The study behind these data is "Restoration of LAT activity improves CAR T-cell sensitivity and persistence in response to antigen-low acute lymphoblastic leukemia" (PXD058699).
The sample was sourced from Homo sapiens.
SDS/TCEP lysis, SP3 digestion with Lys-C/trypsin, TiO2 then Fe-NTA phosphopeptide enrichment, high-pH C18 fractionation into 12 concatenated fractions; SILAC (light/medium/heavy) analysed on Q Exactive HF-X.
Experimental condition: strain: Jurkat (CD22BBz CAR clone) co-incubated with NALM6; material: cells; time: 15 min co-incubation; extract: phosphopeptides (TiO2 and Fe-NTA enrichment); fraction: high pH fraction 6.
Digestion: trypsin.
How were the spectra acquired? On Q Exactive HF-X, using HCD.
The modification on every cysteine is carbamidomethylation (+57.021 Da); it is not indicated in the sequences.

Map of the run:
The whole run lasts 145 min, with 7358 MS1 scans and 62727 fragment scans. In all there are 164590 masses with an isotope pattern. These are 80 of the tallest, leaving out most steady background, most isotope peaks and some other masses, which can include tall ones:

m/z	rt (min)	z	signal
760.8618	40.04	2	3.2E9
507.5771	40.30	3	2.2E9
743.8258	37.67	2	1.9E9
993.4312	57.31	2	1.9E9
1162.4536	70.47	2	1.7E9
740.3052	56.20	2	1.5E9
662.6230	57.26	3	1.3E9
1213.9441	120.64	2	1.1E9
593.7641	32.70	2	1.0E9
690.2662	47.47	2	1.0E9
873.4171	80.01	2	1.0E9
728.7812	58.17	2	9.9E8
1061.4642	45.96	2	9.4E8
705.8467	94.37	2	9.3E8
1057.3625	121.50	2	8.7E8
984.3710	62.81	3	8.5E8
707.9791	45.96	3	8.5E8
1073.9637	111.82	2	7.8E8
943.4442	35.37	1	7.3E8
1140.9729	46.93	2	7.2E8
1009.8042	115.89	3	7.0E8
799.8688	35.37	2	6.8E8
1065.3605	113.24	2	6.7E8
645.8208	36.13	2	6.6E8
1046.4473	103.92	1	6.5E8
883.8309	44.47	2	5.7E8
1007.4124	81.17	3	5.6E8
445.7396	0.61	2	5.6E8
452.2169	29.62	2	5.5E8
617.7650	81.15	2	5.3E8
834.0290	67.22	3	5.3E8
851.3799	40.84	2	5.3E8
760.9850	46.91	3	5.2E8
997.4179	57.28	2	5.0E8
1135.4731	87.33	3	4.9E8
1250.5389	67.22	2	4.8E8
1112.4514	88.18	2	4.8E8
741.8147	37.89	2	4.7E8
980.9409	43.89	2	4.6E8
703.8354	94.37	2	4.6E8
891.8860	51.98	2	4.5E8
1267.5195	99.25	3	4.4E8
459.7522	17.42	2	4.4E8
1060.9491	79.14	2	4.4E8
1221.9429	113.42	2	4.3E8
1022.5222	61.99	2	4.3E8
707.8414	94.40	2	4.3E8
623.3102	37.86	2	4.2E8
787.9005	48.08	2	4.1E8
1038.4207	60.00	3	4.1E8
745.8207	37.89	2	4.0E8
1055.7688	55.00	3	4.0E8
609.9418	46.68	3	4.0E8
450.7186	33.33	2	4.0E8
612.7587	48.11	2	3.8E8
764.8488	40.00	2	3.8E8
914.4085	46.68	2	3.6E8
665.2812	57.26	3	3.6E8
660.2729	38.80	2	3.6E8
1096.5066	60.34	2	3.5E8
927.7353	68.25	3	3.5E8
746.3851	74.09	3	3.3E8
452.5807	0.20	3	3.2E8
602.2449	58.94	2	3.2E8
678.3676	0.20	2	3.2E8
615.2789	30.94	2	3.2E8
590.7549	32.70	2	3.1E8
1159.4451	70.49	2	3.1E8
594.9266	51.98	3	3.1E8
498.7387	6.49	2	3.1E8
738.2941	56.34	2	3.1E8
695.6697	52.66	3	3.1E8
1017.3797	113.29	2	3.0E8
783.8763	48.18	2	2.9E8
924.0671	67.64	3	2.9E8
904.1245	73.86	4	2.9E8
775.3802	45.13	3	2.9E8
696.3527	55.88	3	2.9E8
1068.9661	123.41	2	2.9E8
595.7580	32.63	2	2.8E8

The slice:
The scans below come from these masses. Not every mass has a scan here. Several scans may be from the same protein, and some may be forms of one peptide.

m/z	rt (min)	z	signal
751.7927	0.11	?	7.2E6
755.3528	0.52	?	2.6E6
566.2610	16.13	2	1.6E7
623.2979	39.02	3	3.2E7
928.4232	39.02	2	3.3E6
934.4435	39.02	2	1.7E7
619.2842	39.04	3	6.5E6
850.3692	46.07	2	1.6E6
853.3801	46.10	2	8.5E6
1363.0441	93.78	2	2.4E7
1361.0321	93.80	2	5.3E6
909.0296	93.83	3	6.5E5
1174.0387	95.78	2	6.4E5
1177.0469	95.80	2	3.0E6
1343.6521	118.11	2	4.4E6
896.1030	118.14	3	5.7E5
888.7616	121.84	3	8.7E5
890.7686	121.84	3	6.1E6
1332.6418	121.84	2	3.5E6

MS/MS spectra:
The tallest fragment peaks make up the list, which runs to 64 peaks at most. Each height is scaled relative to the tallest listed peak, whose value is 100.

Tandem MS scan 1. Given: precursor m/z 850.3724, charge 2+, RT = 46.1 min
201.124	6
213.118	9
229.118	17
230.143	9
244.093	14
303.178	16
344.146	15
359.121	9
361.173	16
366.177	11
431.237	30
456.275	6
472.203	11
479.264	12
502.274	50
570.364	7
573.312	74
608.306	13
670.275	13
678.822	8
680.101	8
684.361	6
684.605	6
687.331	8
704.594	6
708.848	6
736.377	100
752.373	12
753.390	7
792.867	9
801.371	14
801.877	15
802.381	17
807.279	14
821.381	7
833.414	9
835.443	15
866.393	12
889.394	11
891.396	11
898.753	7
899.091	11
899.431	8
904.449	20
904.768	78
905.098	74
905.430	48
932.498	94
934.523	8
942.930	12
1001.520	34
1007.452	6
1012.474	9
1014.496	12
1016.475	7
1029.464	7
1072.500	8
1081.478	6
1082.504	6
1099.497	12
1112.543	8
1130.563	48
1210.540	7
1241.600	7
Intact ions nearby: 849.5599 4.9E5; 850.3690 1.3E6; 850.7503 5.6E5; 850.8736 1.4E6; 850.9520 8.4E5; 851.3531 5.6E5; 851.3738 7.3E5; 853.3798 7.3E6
Candidate: LDDQES[+79.9663]PVYAAQQR [0.99]
From: Paired amphipathic helix protein Sin3a (SIN3A, Q96ST3)
Assignments: y_2+ 303.178, y_3+ 431.237, y_4+ 502.274, y_5+ 573.312, y_6+ 736.377, y_7+ 835.443, y_8+ 932.498, y_9+ 1099.497, b_2+ 229.118, b_3+ 344.146, b_4+ 472.203, y_9-H3PO4+ 1001.520, y_9-H2O+ 1081.478, y_10-H3PO4+ 1130.563, y_12-H3PO4++ 687.331, b_6-H3PO4+ 670.275, b_8-H3PO4+ 866.393, b_9-H3PO4+ 1029.464, a_2+ 201.124, int. DQ 244.093, int. DDQ 359.121

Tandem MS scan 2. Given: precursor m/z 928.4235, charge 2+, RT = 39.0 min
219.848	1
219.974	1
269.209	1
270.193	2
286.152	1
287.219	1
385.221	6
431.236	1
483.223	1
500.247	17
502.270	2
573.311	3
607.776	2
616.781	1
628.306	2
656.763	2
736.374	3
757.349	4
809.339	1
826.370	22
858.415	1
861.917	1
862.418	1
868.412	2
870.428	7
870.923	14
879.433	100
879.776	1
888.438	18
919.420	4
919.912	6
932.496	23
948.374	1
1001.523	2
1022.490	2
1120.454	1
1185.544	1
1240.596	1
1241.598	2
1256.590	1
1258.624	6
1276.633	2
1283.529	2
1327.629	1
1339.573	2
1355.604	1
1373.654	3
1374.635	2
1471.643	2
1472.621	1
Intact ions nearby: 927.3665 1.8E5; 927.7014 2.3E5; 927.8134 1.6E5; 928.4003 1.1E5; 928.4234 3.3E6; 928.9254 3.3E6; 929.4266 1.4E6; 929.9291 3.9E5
Against scan 1, the neutral mass is about 156.10 Da heavier. Recurring here: scan 1's y_3+, y_4+, y_5+, y_6+ and y_8+. Moved by the same mass: that scan's b_2+ to 385.221 (b_3+ here), b_3+ to 500.247 (b_4+ here), b_4+ to 628.306 (b_5+ here).
Candidate: RLDDQES[+79.9663]PVYAAQQR [0.99]
From: Paired amphipathic helix protein Sin3a (SIN3A, Q96ST3)
Assignments: y_3+ 431.236, y_4+ 502.270, y_5+ 573.311, y_6+ 736.374, y_8+ 932.496, b_2+ 270.193, b_3+ 385.221, b_4+ 500.247, b_5+ 628.306, b_6+ 757.349, b_10+ 1283.529, y_2-NH3+ 286.152, y_9-H3PO4+ 1001.523, y_11-H3PO4+ 1258.624, y_11-NH3+ 1339.573, y_12-H3PO4+ 1373.654, b_4-NH3+ 483.223, b_7-H3PO4+ 826.370, b_9-H3PO4+ 1022.490, b_10-H3PO4+ 1185.544, b_11-H3PO4+ 1256.590, b_12-H3PO4+ 1327.629, p-H3PO4++ 879.433, p-H2O++ 919.420, p-NH3++ 919.912

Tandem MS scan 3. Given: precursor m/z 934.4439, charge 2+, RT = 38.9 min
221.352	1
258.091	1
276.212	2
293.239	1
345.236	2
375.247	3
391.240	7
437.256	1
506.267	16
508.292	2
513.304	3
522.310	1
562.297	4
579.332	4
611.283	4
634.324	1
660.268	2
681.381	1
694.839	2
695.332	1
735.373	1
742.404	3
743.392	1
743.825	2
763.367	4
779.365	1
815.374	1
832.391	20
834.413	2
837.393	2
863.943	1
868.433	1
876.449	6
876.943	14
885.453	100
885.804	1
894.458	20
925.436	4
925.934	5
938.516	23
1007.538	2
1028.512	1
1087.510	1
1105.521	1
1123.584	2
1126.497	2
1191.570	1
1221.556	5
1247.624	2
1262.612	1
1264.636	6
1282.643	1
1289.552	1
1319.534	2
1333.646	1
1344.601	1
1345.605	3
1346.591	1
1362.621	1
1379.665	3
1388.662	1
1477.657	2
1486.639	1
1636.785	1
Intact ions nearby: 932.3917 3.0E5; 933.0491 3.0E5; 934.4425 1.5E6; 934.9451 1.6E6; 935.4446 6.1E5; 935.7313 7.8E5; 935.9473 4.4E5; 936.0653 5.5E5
Candidate: R[+6.0201]LDDQES[+79.9663]PVYAAQQR[+6.0201] [0.99]
From: Paired amphipathic helix protein Sin3a (SIN3A, Q96ST3)
Assignments: y_3+ 437.256, y_4+ 508.292, y_5+ 579.332, y_6+ 742.404, y_8+ 938.516, y_9+ 1105.521, y_11+ 1362.621, y_12+ 1477.657, b_2+ 276.212, b_3+ 391.240, b_4+ 506.267, b_5+ 634.324, b_6+ 763.367, b_9+ 1126.497, b_10+ 1289.552, y_5-NH3+ 562.297, y_9-H3PO4+ 1007.538, y_9-H2O+ 1087.510, y_11-H3PO4+ 1264.636, y_11-H2O+ 1344.601, y_11-NH3+ 1345.605, y_12-H3PO4+ 1379.665, b_7-H3PO4+ 832.391, b_9-H3PO4+ 1028.512, b_10-H3PO4+ 1191.570, b_11-H3PO4+ 1262.612, b_12-H3PO4+ 1333.646, a_6+ 735.373, p-H3PO4++ 885.453, p-H2O++ 925.436, p-NH3++ 925.934

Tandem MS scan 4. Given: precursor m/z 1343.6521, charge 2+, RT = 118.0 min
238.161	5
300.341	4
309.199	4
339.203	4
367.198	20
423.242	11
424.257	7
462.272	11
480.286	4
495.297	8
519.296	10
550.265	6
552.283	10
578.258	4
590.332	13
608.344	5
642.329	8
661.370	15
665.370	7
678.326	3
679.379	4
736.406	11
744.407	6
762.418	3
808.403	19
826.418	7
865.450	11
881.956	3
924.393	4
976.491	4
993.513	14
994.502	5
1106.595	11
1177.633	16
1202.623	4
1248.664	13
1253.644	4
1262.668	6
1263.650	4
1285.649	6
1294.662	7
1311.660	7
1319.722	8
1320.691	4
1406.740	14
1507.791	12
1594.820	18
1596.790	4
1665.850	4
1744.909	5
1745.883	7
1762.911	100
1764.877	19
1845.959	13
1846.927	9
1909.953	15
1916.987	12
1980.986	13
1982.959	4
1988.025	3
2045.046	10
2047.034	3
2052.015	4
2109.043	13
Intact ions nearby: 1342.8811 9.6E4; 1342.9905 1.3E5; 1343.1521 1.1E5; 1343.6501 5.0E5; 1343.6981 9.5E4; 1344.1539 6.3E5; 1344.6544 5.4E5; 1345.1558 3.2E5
Candidate: PSS[+79.9663]LLGAAM[+15.9949]PASTSAAALQEALENAGR[+6.0201] [0.70]; else PS[+79.9663]SLLGAAM[+15.9949]PASTSAAALQEALENAGR[+6.0201] [0.25]
The site of the modification is ambiguous.
From: Nuclear pore complex protein Nup155 (NUP155, O75694)
Assignments (first sequence): y_2+ 238.161, y_3+ 309.199, y_4+ 423.242, y_5+ 552.283, y_6+ 665.370, y_7+ 736.406, y_8+ 865.450, y_9+ 993.513, y_10+ 1106.595, y_11+ 1177.633, y_12+ 1248.664, y_14+ 1406.740, y_15+ 1507.791, y_16+ 1594.820, y_17+ 1665.850, y_18+ 1762.911, y_18++ 881.956, y_19+ 1909.953, y_20+ 1980.986, y_21+ 2052.015, y_22+ 2109.043, b_5+ 578.258, b_9+ 924.393, y_9-NH3+ 976.491, y_18-H2O+ 1744.909, y_18-NH3+ 1745.883, y_19-CH4SO+ 1845.959, y_20-CH4SO+ 1916.987, y_21-CH4SO+ 1988.025, y_22-CH4SO+ 2045.046, y_25-H3PO4++ 1202.623, b_4-H3PO4+ 367.198, b_5-H3PO4+ 480.286, b_7-H3PO4+ 608.344, b_8-H3PO4+ 679.379, b_9-H3PO4+ 826.418, b_11-H3PO4+ 994.502, a_5+ 550.265, p-H3PO4++ 1294.662, p-CH4SO++ 1311.660

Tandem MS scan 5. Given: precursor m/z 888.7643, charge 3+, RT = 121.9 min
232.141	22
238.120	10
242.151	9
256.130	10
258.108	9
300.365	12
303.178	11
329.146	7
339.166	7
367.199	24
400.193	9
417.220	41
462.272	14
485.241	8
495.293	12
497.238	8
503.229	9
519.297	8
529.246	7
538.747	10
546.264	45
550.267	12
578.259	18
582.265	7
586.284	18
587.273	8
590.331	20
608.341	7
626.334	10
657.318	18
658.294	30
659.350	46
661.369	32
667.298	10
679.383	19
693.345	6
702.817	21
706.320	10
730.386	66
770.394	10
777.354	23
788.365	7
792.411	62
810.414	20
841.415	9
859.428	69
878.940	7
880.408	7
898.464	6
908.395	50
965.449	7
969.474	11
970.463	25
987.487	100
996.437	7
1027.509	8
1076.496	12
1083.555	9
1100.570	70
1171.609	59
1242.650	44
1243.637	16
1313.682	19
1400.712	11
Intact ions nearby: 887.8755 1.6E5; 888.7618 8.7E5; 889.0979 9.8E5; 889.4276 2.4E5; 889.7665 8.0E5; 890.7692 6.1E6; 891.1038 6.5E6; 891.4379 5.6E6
Candidate: PS[+79.9663]SLLGAAMPASTSAAALQEALENAGR [0.50]; else PSS[+79.9663]LLGAAMPASTSAAALQEALENAGR [0.50]
The site of the modification is ambiguous.
From: Nuclear pore complex protein Nup155 (NUP155, O75694)
Assignments (first sequence): y_2+ 232.141, y_3+ 303.178, y_4+ 417.220, y_5+ 546.264, y_6+ 659.350, y_7+ 730.386, y_8+ 859.428, y_9+ 987.487, y_10+ 1100.570, y_11+ 1171.609, y_12+ 1242.650, y_13+ 1313.682, y_14+ 1400.712, y_18++ 878.940, b_5+ 578.259, b_7+ 706.320, b_8+ 777.354, b_9+ 908.395, y_4-NH3+ 400.193, y_8-H2O+ 841.415, y_9-H2O+ 969.474, y_9-NH3+ 970.463, y_9-H2O++ 485.241, b_4-H3PO4+ 367.199, b_7-H3PO4+ 608.341, b_8-H3PO4+ 679.383, b_9-H3PO4+ 810.414, a_5+ 550.267, int. PAS-H2O 238.120, int. LQ 242.151, int. PAS 256.130, int. QE 258.108, int. QEA 329.146

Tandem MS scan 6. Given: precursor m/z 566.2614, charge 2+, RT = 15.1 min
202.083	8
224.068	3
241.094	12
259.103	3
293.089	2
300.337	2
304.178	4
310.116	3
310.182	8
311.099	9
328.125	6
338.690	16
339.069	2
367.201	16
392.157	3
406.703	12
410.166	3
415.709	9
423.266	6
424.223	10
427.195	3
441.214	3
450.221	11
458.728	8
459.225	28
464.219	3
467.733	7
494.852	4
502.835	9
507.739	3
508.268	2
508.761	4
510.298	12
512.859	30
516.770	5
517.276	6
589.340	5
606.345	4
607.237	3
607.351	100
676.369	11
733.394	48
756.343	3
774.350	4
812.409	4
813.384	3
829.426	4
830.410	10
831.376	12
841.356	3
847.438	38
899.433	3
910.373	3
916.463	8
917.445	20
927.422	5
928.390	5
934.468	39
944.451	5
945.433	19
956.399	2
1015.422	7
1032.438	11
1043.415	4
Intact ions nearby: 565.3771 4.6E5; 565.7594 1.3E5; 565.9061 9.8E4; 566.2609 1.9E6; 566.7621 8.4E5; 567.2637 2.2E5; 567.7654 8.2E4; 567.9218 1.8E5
Candidate: VSNGS[+79.9663]PSLER[+6.0201] [0.99]
From: Cyclin-dependent kinase inhibitor 1B (CDKN1B, P46527)
Assignments: y_2+ 310.182, y_3+ 423.266, y_4+ 510.298, y_5+ 607.351, y_5++ 304.178, y_6+ 774.350, y_7+ 831.376, y_9+ 1032.438, y_5-H2O+ 589.340, y_6-H3PO4+ 676.369, y_6-H2O+ 756.343, y_6-H3PO4++ 338.690, y_7-H3PO4+ 733.394, y_7-H3PO4++ 367.201, y_8-H3PO4+ 847.438, y_8-NH3+ 928.390, y_8-H3PO4++ 424.223, y_9-H3PO4+ 934.468, y_9-NH3+ 1015.422, y_9-H3PO4++ 467.733, b_5-H3PO4+ 427.195, p-H3PO4++ 517.276, int. SN 202.083, int. SNG-H2O 241.094, int. SNG 259.103, int. NGS[+79.9663] 339.069

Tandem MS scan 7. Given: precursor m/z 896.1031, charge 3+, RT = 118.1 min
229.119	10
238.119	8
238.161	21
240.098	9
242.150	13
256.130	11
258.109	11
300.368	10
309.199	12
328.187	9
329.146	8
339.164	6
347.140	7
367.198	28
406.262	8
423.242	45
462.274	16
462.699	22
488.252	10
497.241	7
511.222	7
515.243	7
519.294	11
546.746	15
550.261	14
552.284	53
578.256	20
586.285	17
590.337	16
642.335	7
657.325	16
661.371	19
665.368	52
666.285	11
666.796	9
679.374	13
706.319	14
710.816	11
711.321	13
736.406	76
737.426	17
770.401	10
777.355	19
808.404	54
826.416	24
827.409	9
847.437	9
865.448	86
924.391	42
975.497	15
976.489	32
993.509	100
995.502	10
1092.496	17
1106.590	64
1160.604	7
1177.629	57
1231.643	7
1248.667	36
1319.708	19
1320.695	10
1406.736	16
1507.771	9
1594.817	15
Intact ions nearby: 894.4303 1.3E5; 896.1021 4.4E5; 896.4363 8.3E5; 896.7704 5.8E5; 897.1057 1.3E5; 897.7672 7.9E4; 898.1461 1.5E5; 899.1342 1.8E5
Candidate: PS[+79.9663]SLLGAAM[+15.9949]PASTSAAALQEALENAGR[+6.0201] [0.50]; else PSS[+79.9663]LLGAAM[+15.9949]PASTSAAALQEALENAGR[+6.0201] [0.50]
The site of the modification is ambiguous.
From: Nuclear pore complex protein Nup155 (NUP155, O75694)
Assignments (first sequence): y_2+ 238.161, y_3+ 309.199, y_4+ 423.242, y_5+ 552.284, y_6+ 665.368, y_7+ 736.406, y_8+ 865.448, y_9+ 993.509, y_10+ 1106.590, y_11+ 1177.629, y_12+ 1248.667, y_13+ 1319.708, y_14+ 1406.736, y_15+ 1507.771, y_16+ 1594.817, b_5+ 578.256, b_7+ 706.319, b_8+ 777.355, b_9+ 924.391, y_8-H2O+ 847.437, y_9-H2O+ 975.497, y_9-NH3+ 976.489, y_9-H2O++ 488.252, y_11-NH3+ 1160.604, y_12-NH3+ 1231.643, b_4-H3PO4+ 367.198, b_8-H3PO4+ 679.374, b_9-H3PO4+ 826.416, a_5+ 550.261, int. PAS-H2O 238.119, int. QE-H2O 240.098, int. LQ 242.150, int. PAS 256.130, int. QE 258.109, int. QEA 329.146, int. GAAM[+15.9949] 347.140

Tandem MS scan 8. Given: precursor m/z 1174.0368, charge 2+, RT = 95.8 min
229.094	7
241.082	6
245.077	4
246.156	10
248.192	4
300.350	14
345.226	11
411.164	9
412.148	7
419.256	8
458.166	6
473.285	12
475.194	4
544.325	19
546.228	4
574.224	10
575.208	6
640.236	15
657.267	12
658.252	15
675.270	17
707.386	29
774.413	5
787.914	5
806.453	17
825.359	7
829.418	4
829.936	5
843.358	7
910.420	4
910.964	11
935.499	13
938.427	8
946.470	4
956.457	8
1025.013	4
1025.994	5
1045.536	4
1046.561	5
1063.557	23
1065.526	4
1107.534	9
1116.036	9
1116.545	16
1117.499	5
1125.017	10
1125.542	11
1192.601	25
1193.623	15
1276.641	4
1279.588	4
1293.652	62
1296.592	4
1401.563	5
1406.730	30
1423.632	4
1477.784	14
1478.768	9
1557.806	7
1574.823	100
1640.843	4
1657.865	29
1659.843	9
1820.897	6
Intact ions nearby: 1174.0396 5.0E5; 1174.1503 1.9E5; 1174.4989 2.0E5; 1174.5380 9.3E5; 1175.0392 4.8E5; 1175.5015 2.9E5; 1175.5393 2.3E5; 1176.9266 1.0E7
Candidate: EAGGNYT[+79.9663]PALTEQEVYAQVAR [0.99]
From: Paired amphipathic helix protein Sin3a (SIN3A, Q96ST3)
Assignments: y_2+ 246.156, y_3+ 345.226, y_4+ 473.285, y_5+ 544.325, y_6+ 707.386, y_7+ 806.453, y_8+ 935.499, y_9+ 1063.557, y_10+ 1192.601, y_11+ 1293.652, y_12+ 1406.730, y_14+ 1574.823, y_14++ 787.914, y_14-NH3+ 1557.806, y_15-H3PO4+ 1657.865, y_16-H3PO4++ 910.964, y_19-H3PO4++ 1025.013, b_5-H2O+ 411.164, b_5-NH3+ 412.148, b_6-H2O+ 574.224, b_6-NH3+ 575.208, b_7-H3PO4+ 675.270, b_10-H3PO4+ 956.457, int. GGN 229.094

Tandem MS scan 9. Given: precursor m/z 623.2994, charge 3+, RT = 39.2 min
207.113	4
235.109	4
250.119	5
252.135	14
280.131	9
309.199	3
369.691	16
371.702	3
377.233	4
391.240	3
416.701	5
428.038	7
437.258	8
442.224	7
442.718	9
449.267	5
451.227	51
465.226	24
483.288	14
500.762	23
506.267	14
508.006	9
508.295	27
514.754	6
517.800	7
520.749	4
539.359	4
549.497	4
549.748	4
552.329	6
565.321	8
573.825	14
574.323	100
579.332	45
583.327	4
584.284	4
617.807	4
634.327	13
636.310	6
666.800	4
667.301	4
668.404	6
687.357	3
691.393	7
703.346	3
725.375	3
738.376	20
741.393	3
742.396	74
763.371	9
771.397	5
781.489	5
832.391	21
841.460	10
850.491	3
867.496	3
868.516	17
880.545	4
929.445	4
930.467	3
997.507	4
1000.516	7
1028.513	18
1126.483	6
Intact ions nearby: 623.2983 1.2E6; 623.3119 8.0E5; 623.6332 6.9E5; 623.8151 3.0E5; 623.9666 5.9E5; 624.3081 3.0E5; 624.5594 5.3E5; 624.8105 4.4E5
Same neutral mass as scan 3, at another charge and at about the same time. Recurring here: scan 3's b_4+, b_5+, b_6+, b_9+, y_3+, y_4+, y_5+ and y_6+.
Candidate: R[+6.0201]LDDQES[+79.9663]PVYAAQQR[+6.0201] [0.99]
From: Paired amphipathic helix protein Sin3a (SIN3A, Q96ST3)
Assignments: y_2+ 309.199, y_3+ 437.258, y_4+ 508.295, y_5+ 579.332, y_6+ 742.396, y_6++ 371.702, y_7+ 841.460, b_3+ 391.240, b_4+ 506.267, b_5+ 634.327, b_6+ 763.371, b_9+ 1126.483, y_6-NH3+ 725.375, b_7-H3PO4+ 832.391, b_7-H3PO4++ 416.701, b_8-H3PO4+ 929.445, b_8-H3PO4++ 465.226, b_9-H3PO4+ 1028.513

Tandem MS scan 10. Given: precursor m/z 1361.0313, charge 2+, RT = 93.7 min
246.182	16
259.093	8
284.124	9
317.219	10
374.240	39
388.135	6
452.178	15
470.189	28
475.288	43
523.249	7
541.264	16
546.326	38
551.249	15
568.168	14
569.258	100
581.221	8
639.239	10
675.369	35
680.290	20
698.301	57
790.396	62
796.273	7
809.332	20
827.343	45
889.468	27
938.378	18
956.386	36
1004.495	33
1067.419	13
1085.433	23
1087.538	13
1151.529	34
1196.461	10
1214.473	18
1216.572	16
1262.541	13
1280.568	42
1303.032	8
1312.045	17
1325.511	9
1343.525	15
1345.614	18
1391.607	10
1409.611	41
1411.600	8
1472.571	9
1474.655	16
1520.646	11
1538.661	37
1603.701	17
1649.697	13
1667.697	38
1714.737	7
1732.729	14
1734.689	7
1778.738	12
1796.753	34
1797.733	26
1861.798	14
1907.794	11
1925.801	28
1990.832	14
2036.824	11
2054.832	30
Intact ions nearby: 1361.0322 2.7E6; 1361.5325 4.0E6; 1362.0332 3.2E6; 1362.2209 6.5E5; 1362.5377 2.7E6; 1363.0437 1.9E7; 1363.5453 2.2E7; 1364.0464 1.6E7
Candidate: GDLS[+79.9663]DVEEEEEEEM[+15.9949]DVDEATGAVK [0.99]
From: Paired amphipathic helix protein Sin3a (SIN3A, Q96ST3)
Assignments: y_2+ 246.182, y_3+ 317.219, y_4+ 374.240, y_5+ 475.288, y_6+ 546.326, y_7+ 675.369, y_8+ 790.396, y_9+ 889.468, y_10+ 1004.495, y_11+ 1151.529, y_12+ 1280.568, y_13+ 1409.611, y_14+ 1538.661, y_15+ 1667.697, y_16+ 1796.753, y_17+ 1925.801, y_18+ 2054.832, b_5+ 568.168, b_7+ 796.273, y_12-CH4SO+ 1216.572, y_13-CH4SO+ 1345.614, y_13-H2O+ 1391.607, y_14-CH4SO+ 1474.655, y_14-H2O+ 1520.646, y_15-CH4SO+ 1603.701, y_15-H2O+ 1649.697, y_16-H2O+ 1778.738, y_17-CH4SO+ 1861.798, y_17-H2O+ 1907.794, y_18-CH4SO+ 1990.832, y_18-H2O+ 2036.824, b_5-H3PO4+ 470.189, b_6-H3PO4+ 569.258, b_7-H3PO4+ 698.301, b_8-H3PO4+ 827.343, b_9-H3PO4+ 956.386, b_10-H3PO4+ 1085.433, b_11-H3PO4+ 1214.473, b_12-H3PO4+ 1343.525, b_13-H3PO4+ 1472.571, p-H3PO4++ 1312.045, int. EE 259.093, int. EEE 388.135

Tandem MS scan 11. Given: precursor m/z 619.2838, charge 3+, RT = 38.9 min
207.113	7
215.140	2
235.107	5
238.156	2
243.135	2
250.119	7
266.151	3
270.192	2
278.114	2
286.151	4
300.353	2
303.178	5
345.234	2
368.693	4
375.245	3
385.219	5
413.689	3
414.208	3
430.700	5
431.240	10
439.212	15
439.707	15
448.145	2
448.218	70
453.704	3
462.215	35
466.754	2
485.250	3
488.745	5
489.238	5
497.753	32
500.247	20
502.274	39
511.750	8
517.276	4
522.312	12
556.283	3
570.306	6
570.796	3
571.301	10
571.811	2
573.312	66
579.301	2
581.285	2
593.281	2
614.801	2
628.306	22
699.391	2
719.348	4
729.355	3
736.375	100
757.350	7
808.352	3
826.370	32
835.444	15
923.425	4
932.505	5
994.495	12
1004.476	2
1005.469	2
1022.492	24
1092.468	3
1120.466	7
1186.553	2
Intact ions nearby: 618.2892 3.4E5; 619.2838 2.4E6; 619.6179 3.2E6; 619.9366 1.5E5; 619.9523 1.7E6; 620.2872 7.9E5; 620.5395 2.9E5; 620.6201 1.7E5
The same neutral mass as scan 2, at another charge and at about the same time. Recurring here: scan 2's b_4+, b_5+, b_6+, y_3+, y_4+, y_5+, y_6+ and y_8+.
Candidate: RLDDQES[+79.9663]PVYAAQQR [0.99]
From: Paired amphipathic helix protein Sin3a (SIN3A, Q96ST3)
Assignments: y_2+ 303.178, y_3+ 431.240, y_4+ 502.274, y_5+ 573.312, y_6+ 736.375, y_6++ 368.693, y_7+ 835.444, y_8+ 932.505, y_8++ 466.754, b_2+ 270.192, b_3+ 385.219, b_4+ 500.247, b_5+ 628.306, b_6+ 757.350, b_9+ 1120.466, y_2-NH3+ 286.151, y_3-NH3+ 414.208, y_4-NH3+ 485.250, y_5-NH3+ 556.283, y_6-NH3+ 719.348, b_7-H3PO4+ 826.370, b_7-H3PO4++ 413.689, b_8-H3PO4+ 923.425, b_8-H3PO4++ 462.215, b_9-H3PO4+ 1022.492, b_9-H3PO4++ 511.750, b_10-H3PO4++ 593.281, a_6+ 729.355, a_9+ 1092.468, int. YA-CO 207.113, int. YA 235.107

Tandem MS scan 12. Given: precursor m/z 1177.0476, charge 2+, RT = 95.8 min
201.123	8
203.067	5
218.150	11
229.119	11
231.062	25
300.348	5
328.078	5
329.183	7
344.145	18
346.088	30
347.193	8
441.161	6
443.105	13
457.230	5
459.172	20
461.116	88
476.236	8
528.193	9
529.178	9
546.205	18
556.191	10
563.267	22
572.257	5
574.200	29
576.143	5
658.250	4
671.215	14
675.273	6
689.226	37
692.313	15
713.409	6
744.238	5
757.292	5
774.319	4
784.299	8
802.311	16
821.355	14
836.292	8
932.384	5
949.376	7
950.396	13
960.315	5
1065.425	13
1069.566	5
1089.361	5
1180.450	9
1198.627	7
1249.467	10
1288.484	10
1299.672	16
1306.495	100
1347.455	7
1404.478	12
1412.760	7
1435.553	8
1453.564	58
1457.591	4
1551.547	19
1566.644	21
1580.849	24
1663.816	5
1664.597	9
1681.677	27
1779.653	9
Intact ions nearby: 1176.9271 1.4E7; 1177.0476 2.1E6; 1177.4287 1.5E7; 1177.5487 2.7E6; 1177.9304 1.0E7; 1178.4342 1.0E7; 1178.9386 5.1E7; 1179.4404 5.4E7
Compared with scan 8, the neutral mass is about 6.02 Da heavier. Shifted by that mass: scan 8's y_6+ to 713.409, y_10+ to 1198.627, y_11+ to 1299.672, y_12+ to 1412.760, y_14+ to 1580.849.
Candidate: EAGGNYT[+79.9663]PALTEQEVYAQVAR[+6.0201] [0.80]; else EAGGNY[+79.9663]TPALTEQEVYAQVAR[+6.0201] [0.05]; else another sequence or form [0.15]
The site of the modification is ambiguous.
From: Paired amphipathic helix protein Sin3a (SIN3A, Q96ST3)
Assignments (first sequence): y_6+ 713.409, y_10+ 1198.627, y_11+ 1299.672, y_12+ 1412.760, y_14+ 1580.849, b_7-H3PO4+ 675.273

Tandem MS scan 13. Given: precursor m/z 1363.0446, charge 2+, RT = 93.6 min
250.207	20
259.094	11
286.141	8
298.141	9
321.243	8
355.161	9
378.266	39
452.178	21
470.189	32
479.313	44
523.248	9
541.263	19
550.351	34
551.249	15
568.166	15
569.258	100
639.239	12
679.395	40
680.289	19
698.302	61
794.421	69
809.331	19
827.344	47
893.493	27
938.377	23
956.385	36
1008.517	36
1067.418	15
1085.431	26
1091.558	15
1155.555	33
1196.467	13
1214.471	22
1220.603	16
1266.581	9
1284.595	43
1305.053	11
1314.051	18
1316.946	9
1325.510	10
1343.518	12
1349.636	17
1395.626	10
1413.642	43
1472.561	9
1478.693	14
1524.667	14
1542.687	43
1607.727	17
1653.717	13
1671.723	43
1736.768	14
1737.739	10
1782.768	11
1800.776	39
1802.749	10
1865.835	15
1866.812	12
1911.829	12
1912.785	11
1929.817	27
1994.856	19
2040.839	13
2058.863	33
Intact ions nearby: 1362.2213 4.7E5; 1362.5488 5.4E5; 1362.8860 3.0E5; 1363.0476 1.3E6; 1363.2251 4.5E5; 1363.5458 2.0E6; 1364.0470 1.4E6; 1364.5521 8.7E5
Against scan 10, this peptide measures about 4.03 Da heavier. The peaks in common include that scan's b_5+. Shifted by that mass: scan 10's y_2+ to 250.207, y_3+ to 321.243, y_4+ to 378.266, y_5+ to 479.313, y_6+ to 550.351.
Candidate: GDLS[+79.9663]DVEEEEEEEM[+15.9949]DVDEATGAVK[+4.0251] [0.99]
From: Paired amphipathic helix protein Sin3a (SIN3A, Q96ST3)
Assignments: y_2+ 250.207, y_3+ 321.243, y_4+ 378.266, y_5+ 479.313, y_6+ 550.351, y_7+ 679.395, y_8+ 794.421, y_9+ 893.493, y_10+ 1008.517, y_11+ 1155.555, y_12+ 1284.595, y_13+ 1413.642, y_14+ 1542.687, y_15+ 1671.723, y_16+ 1800.776, y_17+ 1929.817, y_18+ 2058.863, b_3+ 286.141, b_5+ 568.166, y_11-CH4SO+ 1091.558, y_12-CH4SO+ 1220.603, y_12-H2O+ 1266.581, y_13-CH4SO+ 1349.636, y_13-H2O+ 1395.626, y_14-CH4SO+ 1478.693, y_14-H2O+ 1524.667, y_15-CH4SO+ 1607.727, y_15-H2O+ 1653.717, y_16-CH4SO+ 1736.768, y_16-H2O+ 1782.768, y_17-NH3+ 1912.785, y_18-CH4SO+ 1994.856, y_18-H2O+ 2040.839, b_4-H3PO4+ 355.161, b_5-H3PO4+ 470.189, b_6-H3PO4+ 569.258, b_7-H3PO4+ 698.302, b_8-H3PO4+ 827.344, b_9-H3PO4+ 956.385, b_10-H3PO4+ 1085.431, b_11-H3PO4+ 1214.471, b_12-H3PO4+ 1343.518, b_13-H3PO4+ 1472.561, p-H3PO4++ 1314.051, int. EE 259.094

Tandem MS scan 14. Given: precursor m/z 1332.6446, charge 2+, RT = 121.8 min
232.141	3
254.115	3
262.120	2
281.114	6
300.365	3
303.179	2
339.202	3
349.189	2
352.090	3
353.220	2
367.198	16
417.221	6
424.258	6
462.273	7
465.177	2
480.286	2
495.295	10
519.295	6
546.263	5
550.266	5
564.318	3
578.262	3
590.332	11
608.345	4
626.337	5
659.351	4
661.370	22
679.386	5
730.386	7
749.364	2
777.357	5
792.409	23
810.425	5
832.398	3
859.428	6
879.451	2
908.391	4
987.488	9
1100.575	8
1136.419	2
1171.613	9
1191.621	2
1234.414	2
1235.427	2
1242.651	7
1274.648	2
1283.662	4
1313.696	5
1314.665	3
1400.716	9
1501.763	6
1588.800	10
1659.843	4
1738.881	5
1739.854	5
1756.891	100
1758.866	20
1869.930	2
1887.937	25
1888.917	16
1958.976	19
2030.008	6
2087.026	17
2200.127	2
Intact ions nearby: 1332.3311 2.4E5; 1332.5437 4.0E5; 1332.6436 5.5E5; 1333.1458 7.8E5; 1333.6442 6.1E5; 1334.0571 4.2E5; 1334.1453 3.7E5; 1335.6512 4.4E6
Candidate: PSS[+79.9663]LLGAAMPASTSAAALQEALENAGR [0.60]; else PS[+79.9663]SLLGAAMPASTSAAALQEALENAGR [0.40]
The site of the modification is ambiguous.
From: Nuclear pore complex protein Nup155 (NUP155, O75694)
Assignments (first sequence): y_2+ 232.141, y_3+ 303.179, y_4+ 417.221, y_5+ 546.263, y_6+ 659.351, y_7+ 730.386, y_8+ 859.428, y_9+ 987.488, y_10+ 1100.575, y_11+ 1171.613, y_12+ 1242.651, y_13+ 1313.696, y_14+ 1400.716, y_15+ 1501.763, y_16+ 1588.800, y_17+ 1659.843, y_18+ 1756.891, y_19+ 1887.937, y_20+ 1958.976, y_21+ 2030.008, y_22+ 2087.026, y_23+ 2200.127, b_3+ 352.090, b_4+ 465.177, b_5+ 578.262, b_8+ 777.357, b_9+ 908.391, y_18-H2O+ 1738.881, y_18-NH3+ 1739.854, y_19-H2O+ 1869.930, y_25-H3PO4++ 1191.621, b_3-H3PO4+ 254.115, b_4-H3PO4+ 367.198, b_5-H3PO4+ 480.286, b_7-H3PO4+ 608.345, b_8-H3PO4+ 679.386, b_9-H3PO4+ 810.425, a_5+ 550.266, a_8+ 749.364, p-H3PO4++ 1283.662

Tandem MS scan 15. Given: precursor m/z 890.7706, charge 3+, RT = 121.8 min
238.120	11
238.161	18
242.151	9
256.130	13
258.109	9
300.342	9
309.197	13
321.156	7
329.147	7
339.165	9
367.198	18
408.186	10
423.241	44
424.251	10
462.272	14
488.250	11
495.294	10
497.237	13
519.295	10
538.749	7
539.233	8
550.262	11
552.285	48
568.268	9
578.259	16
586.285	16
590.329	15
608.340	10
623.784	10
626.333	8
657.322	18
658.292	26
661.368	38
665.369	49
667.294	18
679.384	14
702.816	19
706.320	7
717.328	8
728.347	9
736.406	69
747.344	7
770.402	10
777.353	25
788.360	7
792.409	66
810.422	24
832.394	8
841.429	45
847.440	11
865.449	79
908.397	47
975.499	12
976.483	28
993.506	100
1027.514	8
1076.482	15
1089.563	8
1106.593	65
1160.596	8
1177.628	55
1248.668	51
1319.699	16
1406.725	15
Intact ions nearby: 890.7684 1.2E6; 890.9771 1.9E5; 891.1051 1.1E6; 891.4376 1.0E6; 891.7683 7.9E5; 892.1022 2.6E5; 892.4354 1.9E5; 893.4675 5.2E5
Candidate: PS[+79.9663]SLLGAAMPASTSAAALQEALENAGR[+6.0201] [0.50]; else PSS[+79.9663]LLGAAMPASTSAAALQEALENAGR[+6.0201] [0.50]
The site of the modification is ambiguous.
From: Nuclear pore complex protein Nup155 (NUP155, O75694)
Assignments (first sequence): y_2+ 238.161, y_3+ 309.197, y_4+ 423.241, y_5+ 552.285, y_6+ 665.369, y_7+ 736.406, y_8+ 865.449, y_9+ 993.506, y_10+ 1106.593, y_11+ 1177.628, y_12+ 1248.668, y_13+ 1319.699, y_14+ 1406.725, b_5+ 578.259, b_7+ 706.320, b_8+ 777.353, b_9+ 908.397, b_11+ 1076.482, y_8-H2O+ 847.440, y_9-H2O+ 975.499, y_9-NH3+ 976.483, y_9-H2O++ 488.250, y_10-NH3+ 1089.563, y_11-NH3+ 1160.596, b_4-H3PO4+ 367.198, b_7-H3PO4+ 608.340, b_8-H3PO4+ 679.384, b_9-H3PO4+ 810.422, a_5+ 550.262, int. PAS-H2O 238.120, int. LQ 242.151, int. PAS 256.130, int. QE 258.109, int. QEA 329.147

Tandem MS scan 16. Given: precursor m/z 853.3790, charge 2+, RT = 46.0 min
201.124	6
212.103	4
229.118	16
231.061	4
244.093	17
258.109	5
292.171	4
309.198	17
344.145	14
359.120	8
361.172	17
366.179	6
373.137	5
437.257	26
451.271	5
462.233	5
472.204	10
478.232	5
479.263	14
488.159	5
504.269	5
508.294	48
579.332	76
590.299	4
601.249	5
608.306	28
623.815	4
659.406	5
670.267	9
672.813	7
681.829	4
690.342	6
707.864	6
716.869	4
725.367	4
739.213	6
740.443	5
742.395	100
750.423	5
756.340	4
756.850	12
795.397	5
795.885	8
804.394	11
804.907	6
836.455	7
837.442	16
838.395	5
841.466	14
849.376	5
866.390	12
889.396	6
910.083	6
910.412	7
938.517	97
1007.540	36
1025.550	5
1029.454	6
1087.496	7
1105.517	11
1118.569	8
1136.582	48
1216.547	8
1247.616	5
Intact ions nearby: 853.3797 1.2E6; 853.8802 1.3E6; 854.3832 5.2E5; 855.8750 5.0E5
Against scan 1, this peptide measures about 6.01 Da heavier. The peaks in common include that scan's b_2+, b_3+ and b_4+. Shifted by that mass: that scan's y_2+ to 309.198, y_3+ to 437.257, y_4+ to 508.294, y_5+ to 579.332, y_6+ to 742.395.
Candidate: LDDQES[+79.9663]PVYAAQQR[+6.0201] [0.99]
From: Paired amphipathic helix protein Sin3a (SIN3A, Q96ST3)
Assignments: y_2+ 309.198, y_3+ 437.257, y_4+ 508.294, y_5+ 579.332, y_6+ 742.395, y_7+ 841.466, y_8+ 938.517, y_9+ 1105.517, b_2+ 229.118, b_3+ 344.145, b_4+ 472.204, b_5+ 601.249, y_2-NH3+ 292.171, y_6-NH3+ 725.367, y_9-H3PO4+ 1007.540, y_9-H2O+ 1087.496, y_9-H3PO4++ 504.269, y_10-H3PO4+ 1136.582, y_10-H2O+ 1216.547, y_11-H2O++ 672.813, y_12-H3PO4++ 690.342, b_6-H3PO4+ 670.267, b_8-H3PO4+ 866.390, b_9-H3PO4+ 1029.454, a_2+ 201.124, p-H3PO4++ 804.394, int. DD 231.061, int. DQ 244.093, int. QE 258.109, int. DDQ 359.120, int. DQE 373.137, int. DDQE 488.159

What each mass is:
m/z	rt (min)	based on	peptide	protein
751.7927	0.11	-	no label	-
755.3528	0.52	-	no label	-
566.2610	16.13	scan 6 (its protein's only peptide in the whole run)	VSNGS[+79.9663]PSLER[+6.0201]	CDKN1B (rests on one peptide)
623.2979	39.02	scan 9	R[+6.0201]LDDQES[+79.9663]PVYAAQQR[+6.0201]	SIN3A
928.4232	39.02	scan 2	RLDDQES[+79.9663]PVYAAQQR	SIN3A
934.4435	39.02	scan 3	R[+6.0201]LDDQES[+79.9663]PVYAAQQR[+6.0201]	SIN3A
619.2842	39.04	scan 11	RLDDQES[+79.9663]PVYAAQQR	SIN3A
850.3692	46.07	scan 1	LDDQES[+79.9663]PVYAAQQR	SIN3A
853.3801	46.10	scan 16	LDDQES[+79.9663]PVYAAQQR[+6.0201]	SIN3A
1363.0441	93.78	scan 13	GDLS[+79.9663]DVEEEEEEEM[+15.9949]DVDEATGAVK[+4.0251]	SIN3A
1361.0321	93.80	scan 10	GDLS[+79.9663]DVEEEEEEEM[+15.9949]DVDEATGAVK	SIN3A
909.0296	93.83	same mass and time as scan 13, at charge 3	GDLS[+79.9663]DVEEEEEEEM[+15.9949]DVDEATGAVK[+4.0251]	SIN3A
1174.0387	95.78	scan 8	EAGGNYT[+79.9663]PALTEQEVYAQVAR	SIN3A
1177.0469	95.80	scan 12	EAGGNYT[+79.9663]PALTEQEVYAQVAR[+6.0201] (site uncertain)	SIN3A
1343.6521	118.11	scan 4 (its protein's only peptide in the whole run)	PSS[+79.9663]LLGAAM[+15.9949]PASTSAAALQEALENAGR[+6.0201] (site uncertain)	NUP155 (rests on one peptide)
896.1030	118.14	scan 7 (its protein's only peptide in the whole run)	PS[+79.9663]SLLGAAM[+15.9949]PASTSAAALQEALENAGR[+6.0201] (site uncertain)	NUP155 (rests on one peptide)
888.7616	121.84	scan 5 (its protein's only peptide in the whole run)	PS[+79.9663]SLLGAAMPASTSAAALQEALENAGR (site uncertain)	NUP155 (rests on one peptide)
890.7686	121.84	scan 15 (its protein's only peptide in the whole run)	PS[+79.9663]SLLGAAMPASTSAAALQEALENAGR[+6.0201] (site uncertain)	NUP155 (rests on one peptide)
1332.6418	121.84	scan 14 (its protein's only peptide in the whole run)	PSS[+79.9663]LLGAAMPASTSAAALQEALENAGR (site uncertain)	NUP155 (rests on one peptide)

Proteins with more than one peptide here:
- Scans 1, 2, 3, 8, 9, 10, 11, 12, 13 and 16: 4 peptides of Paired amphipathic helix protein Sin3a (SIN3A, Q96ST3). These scans cover residues 4-18, 344-364 and 829-852 of its 1273 residues.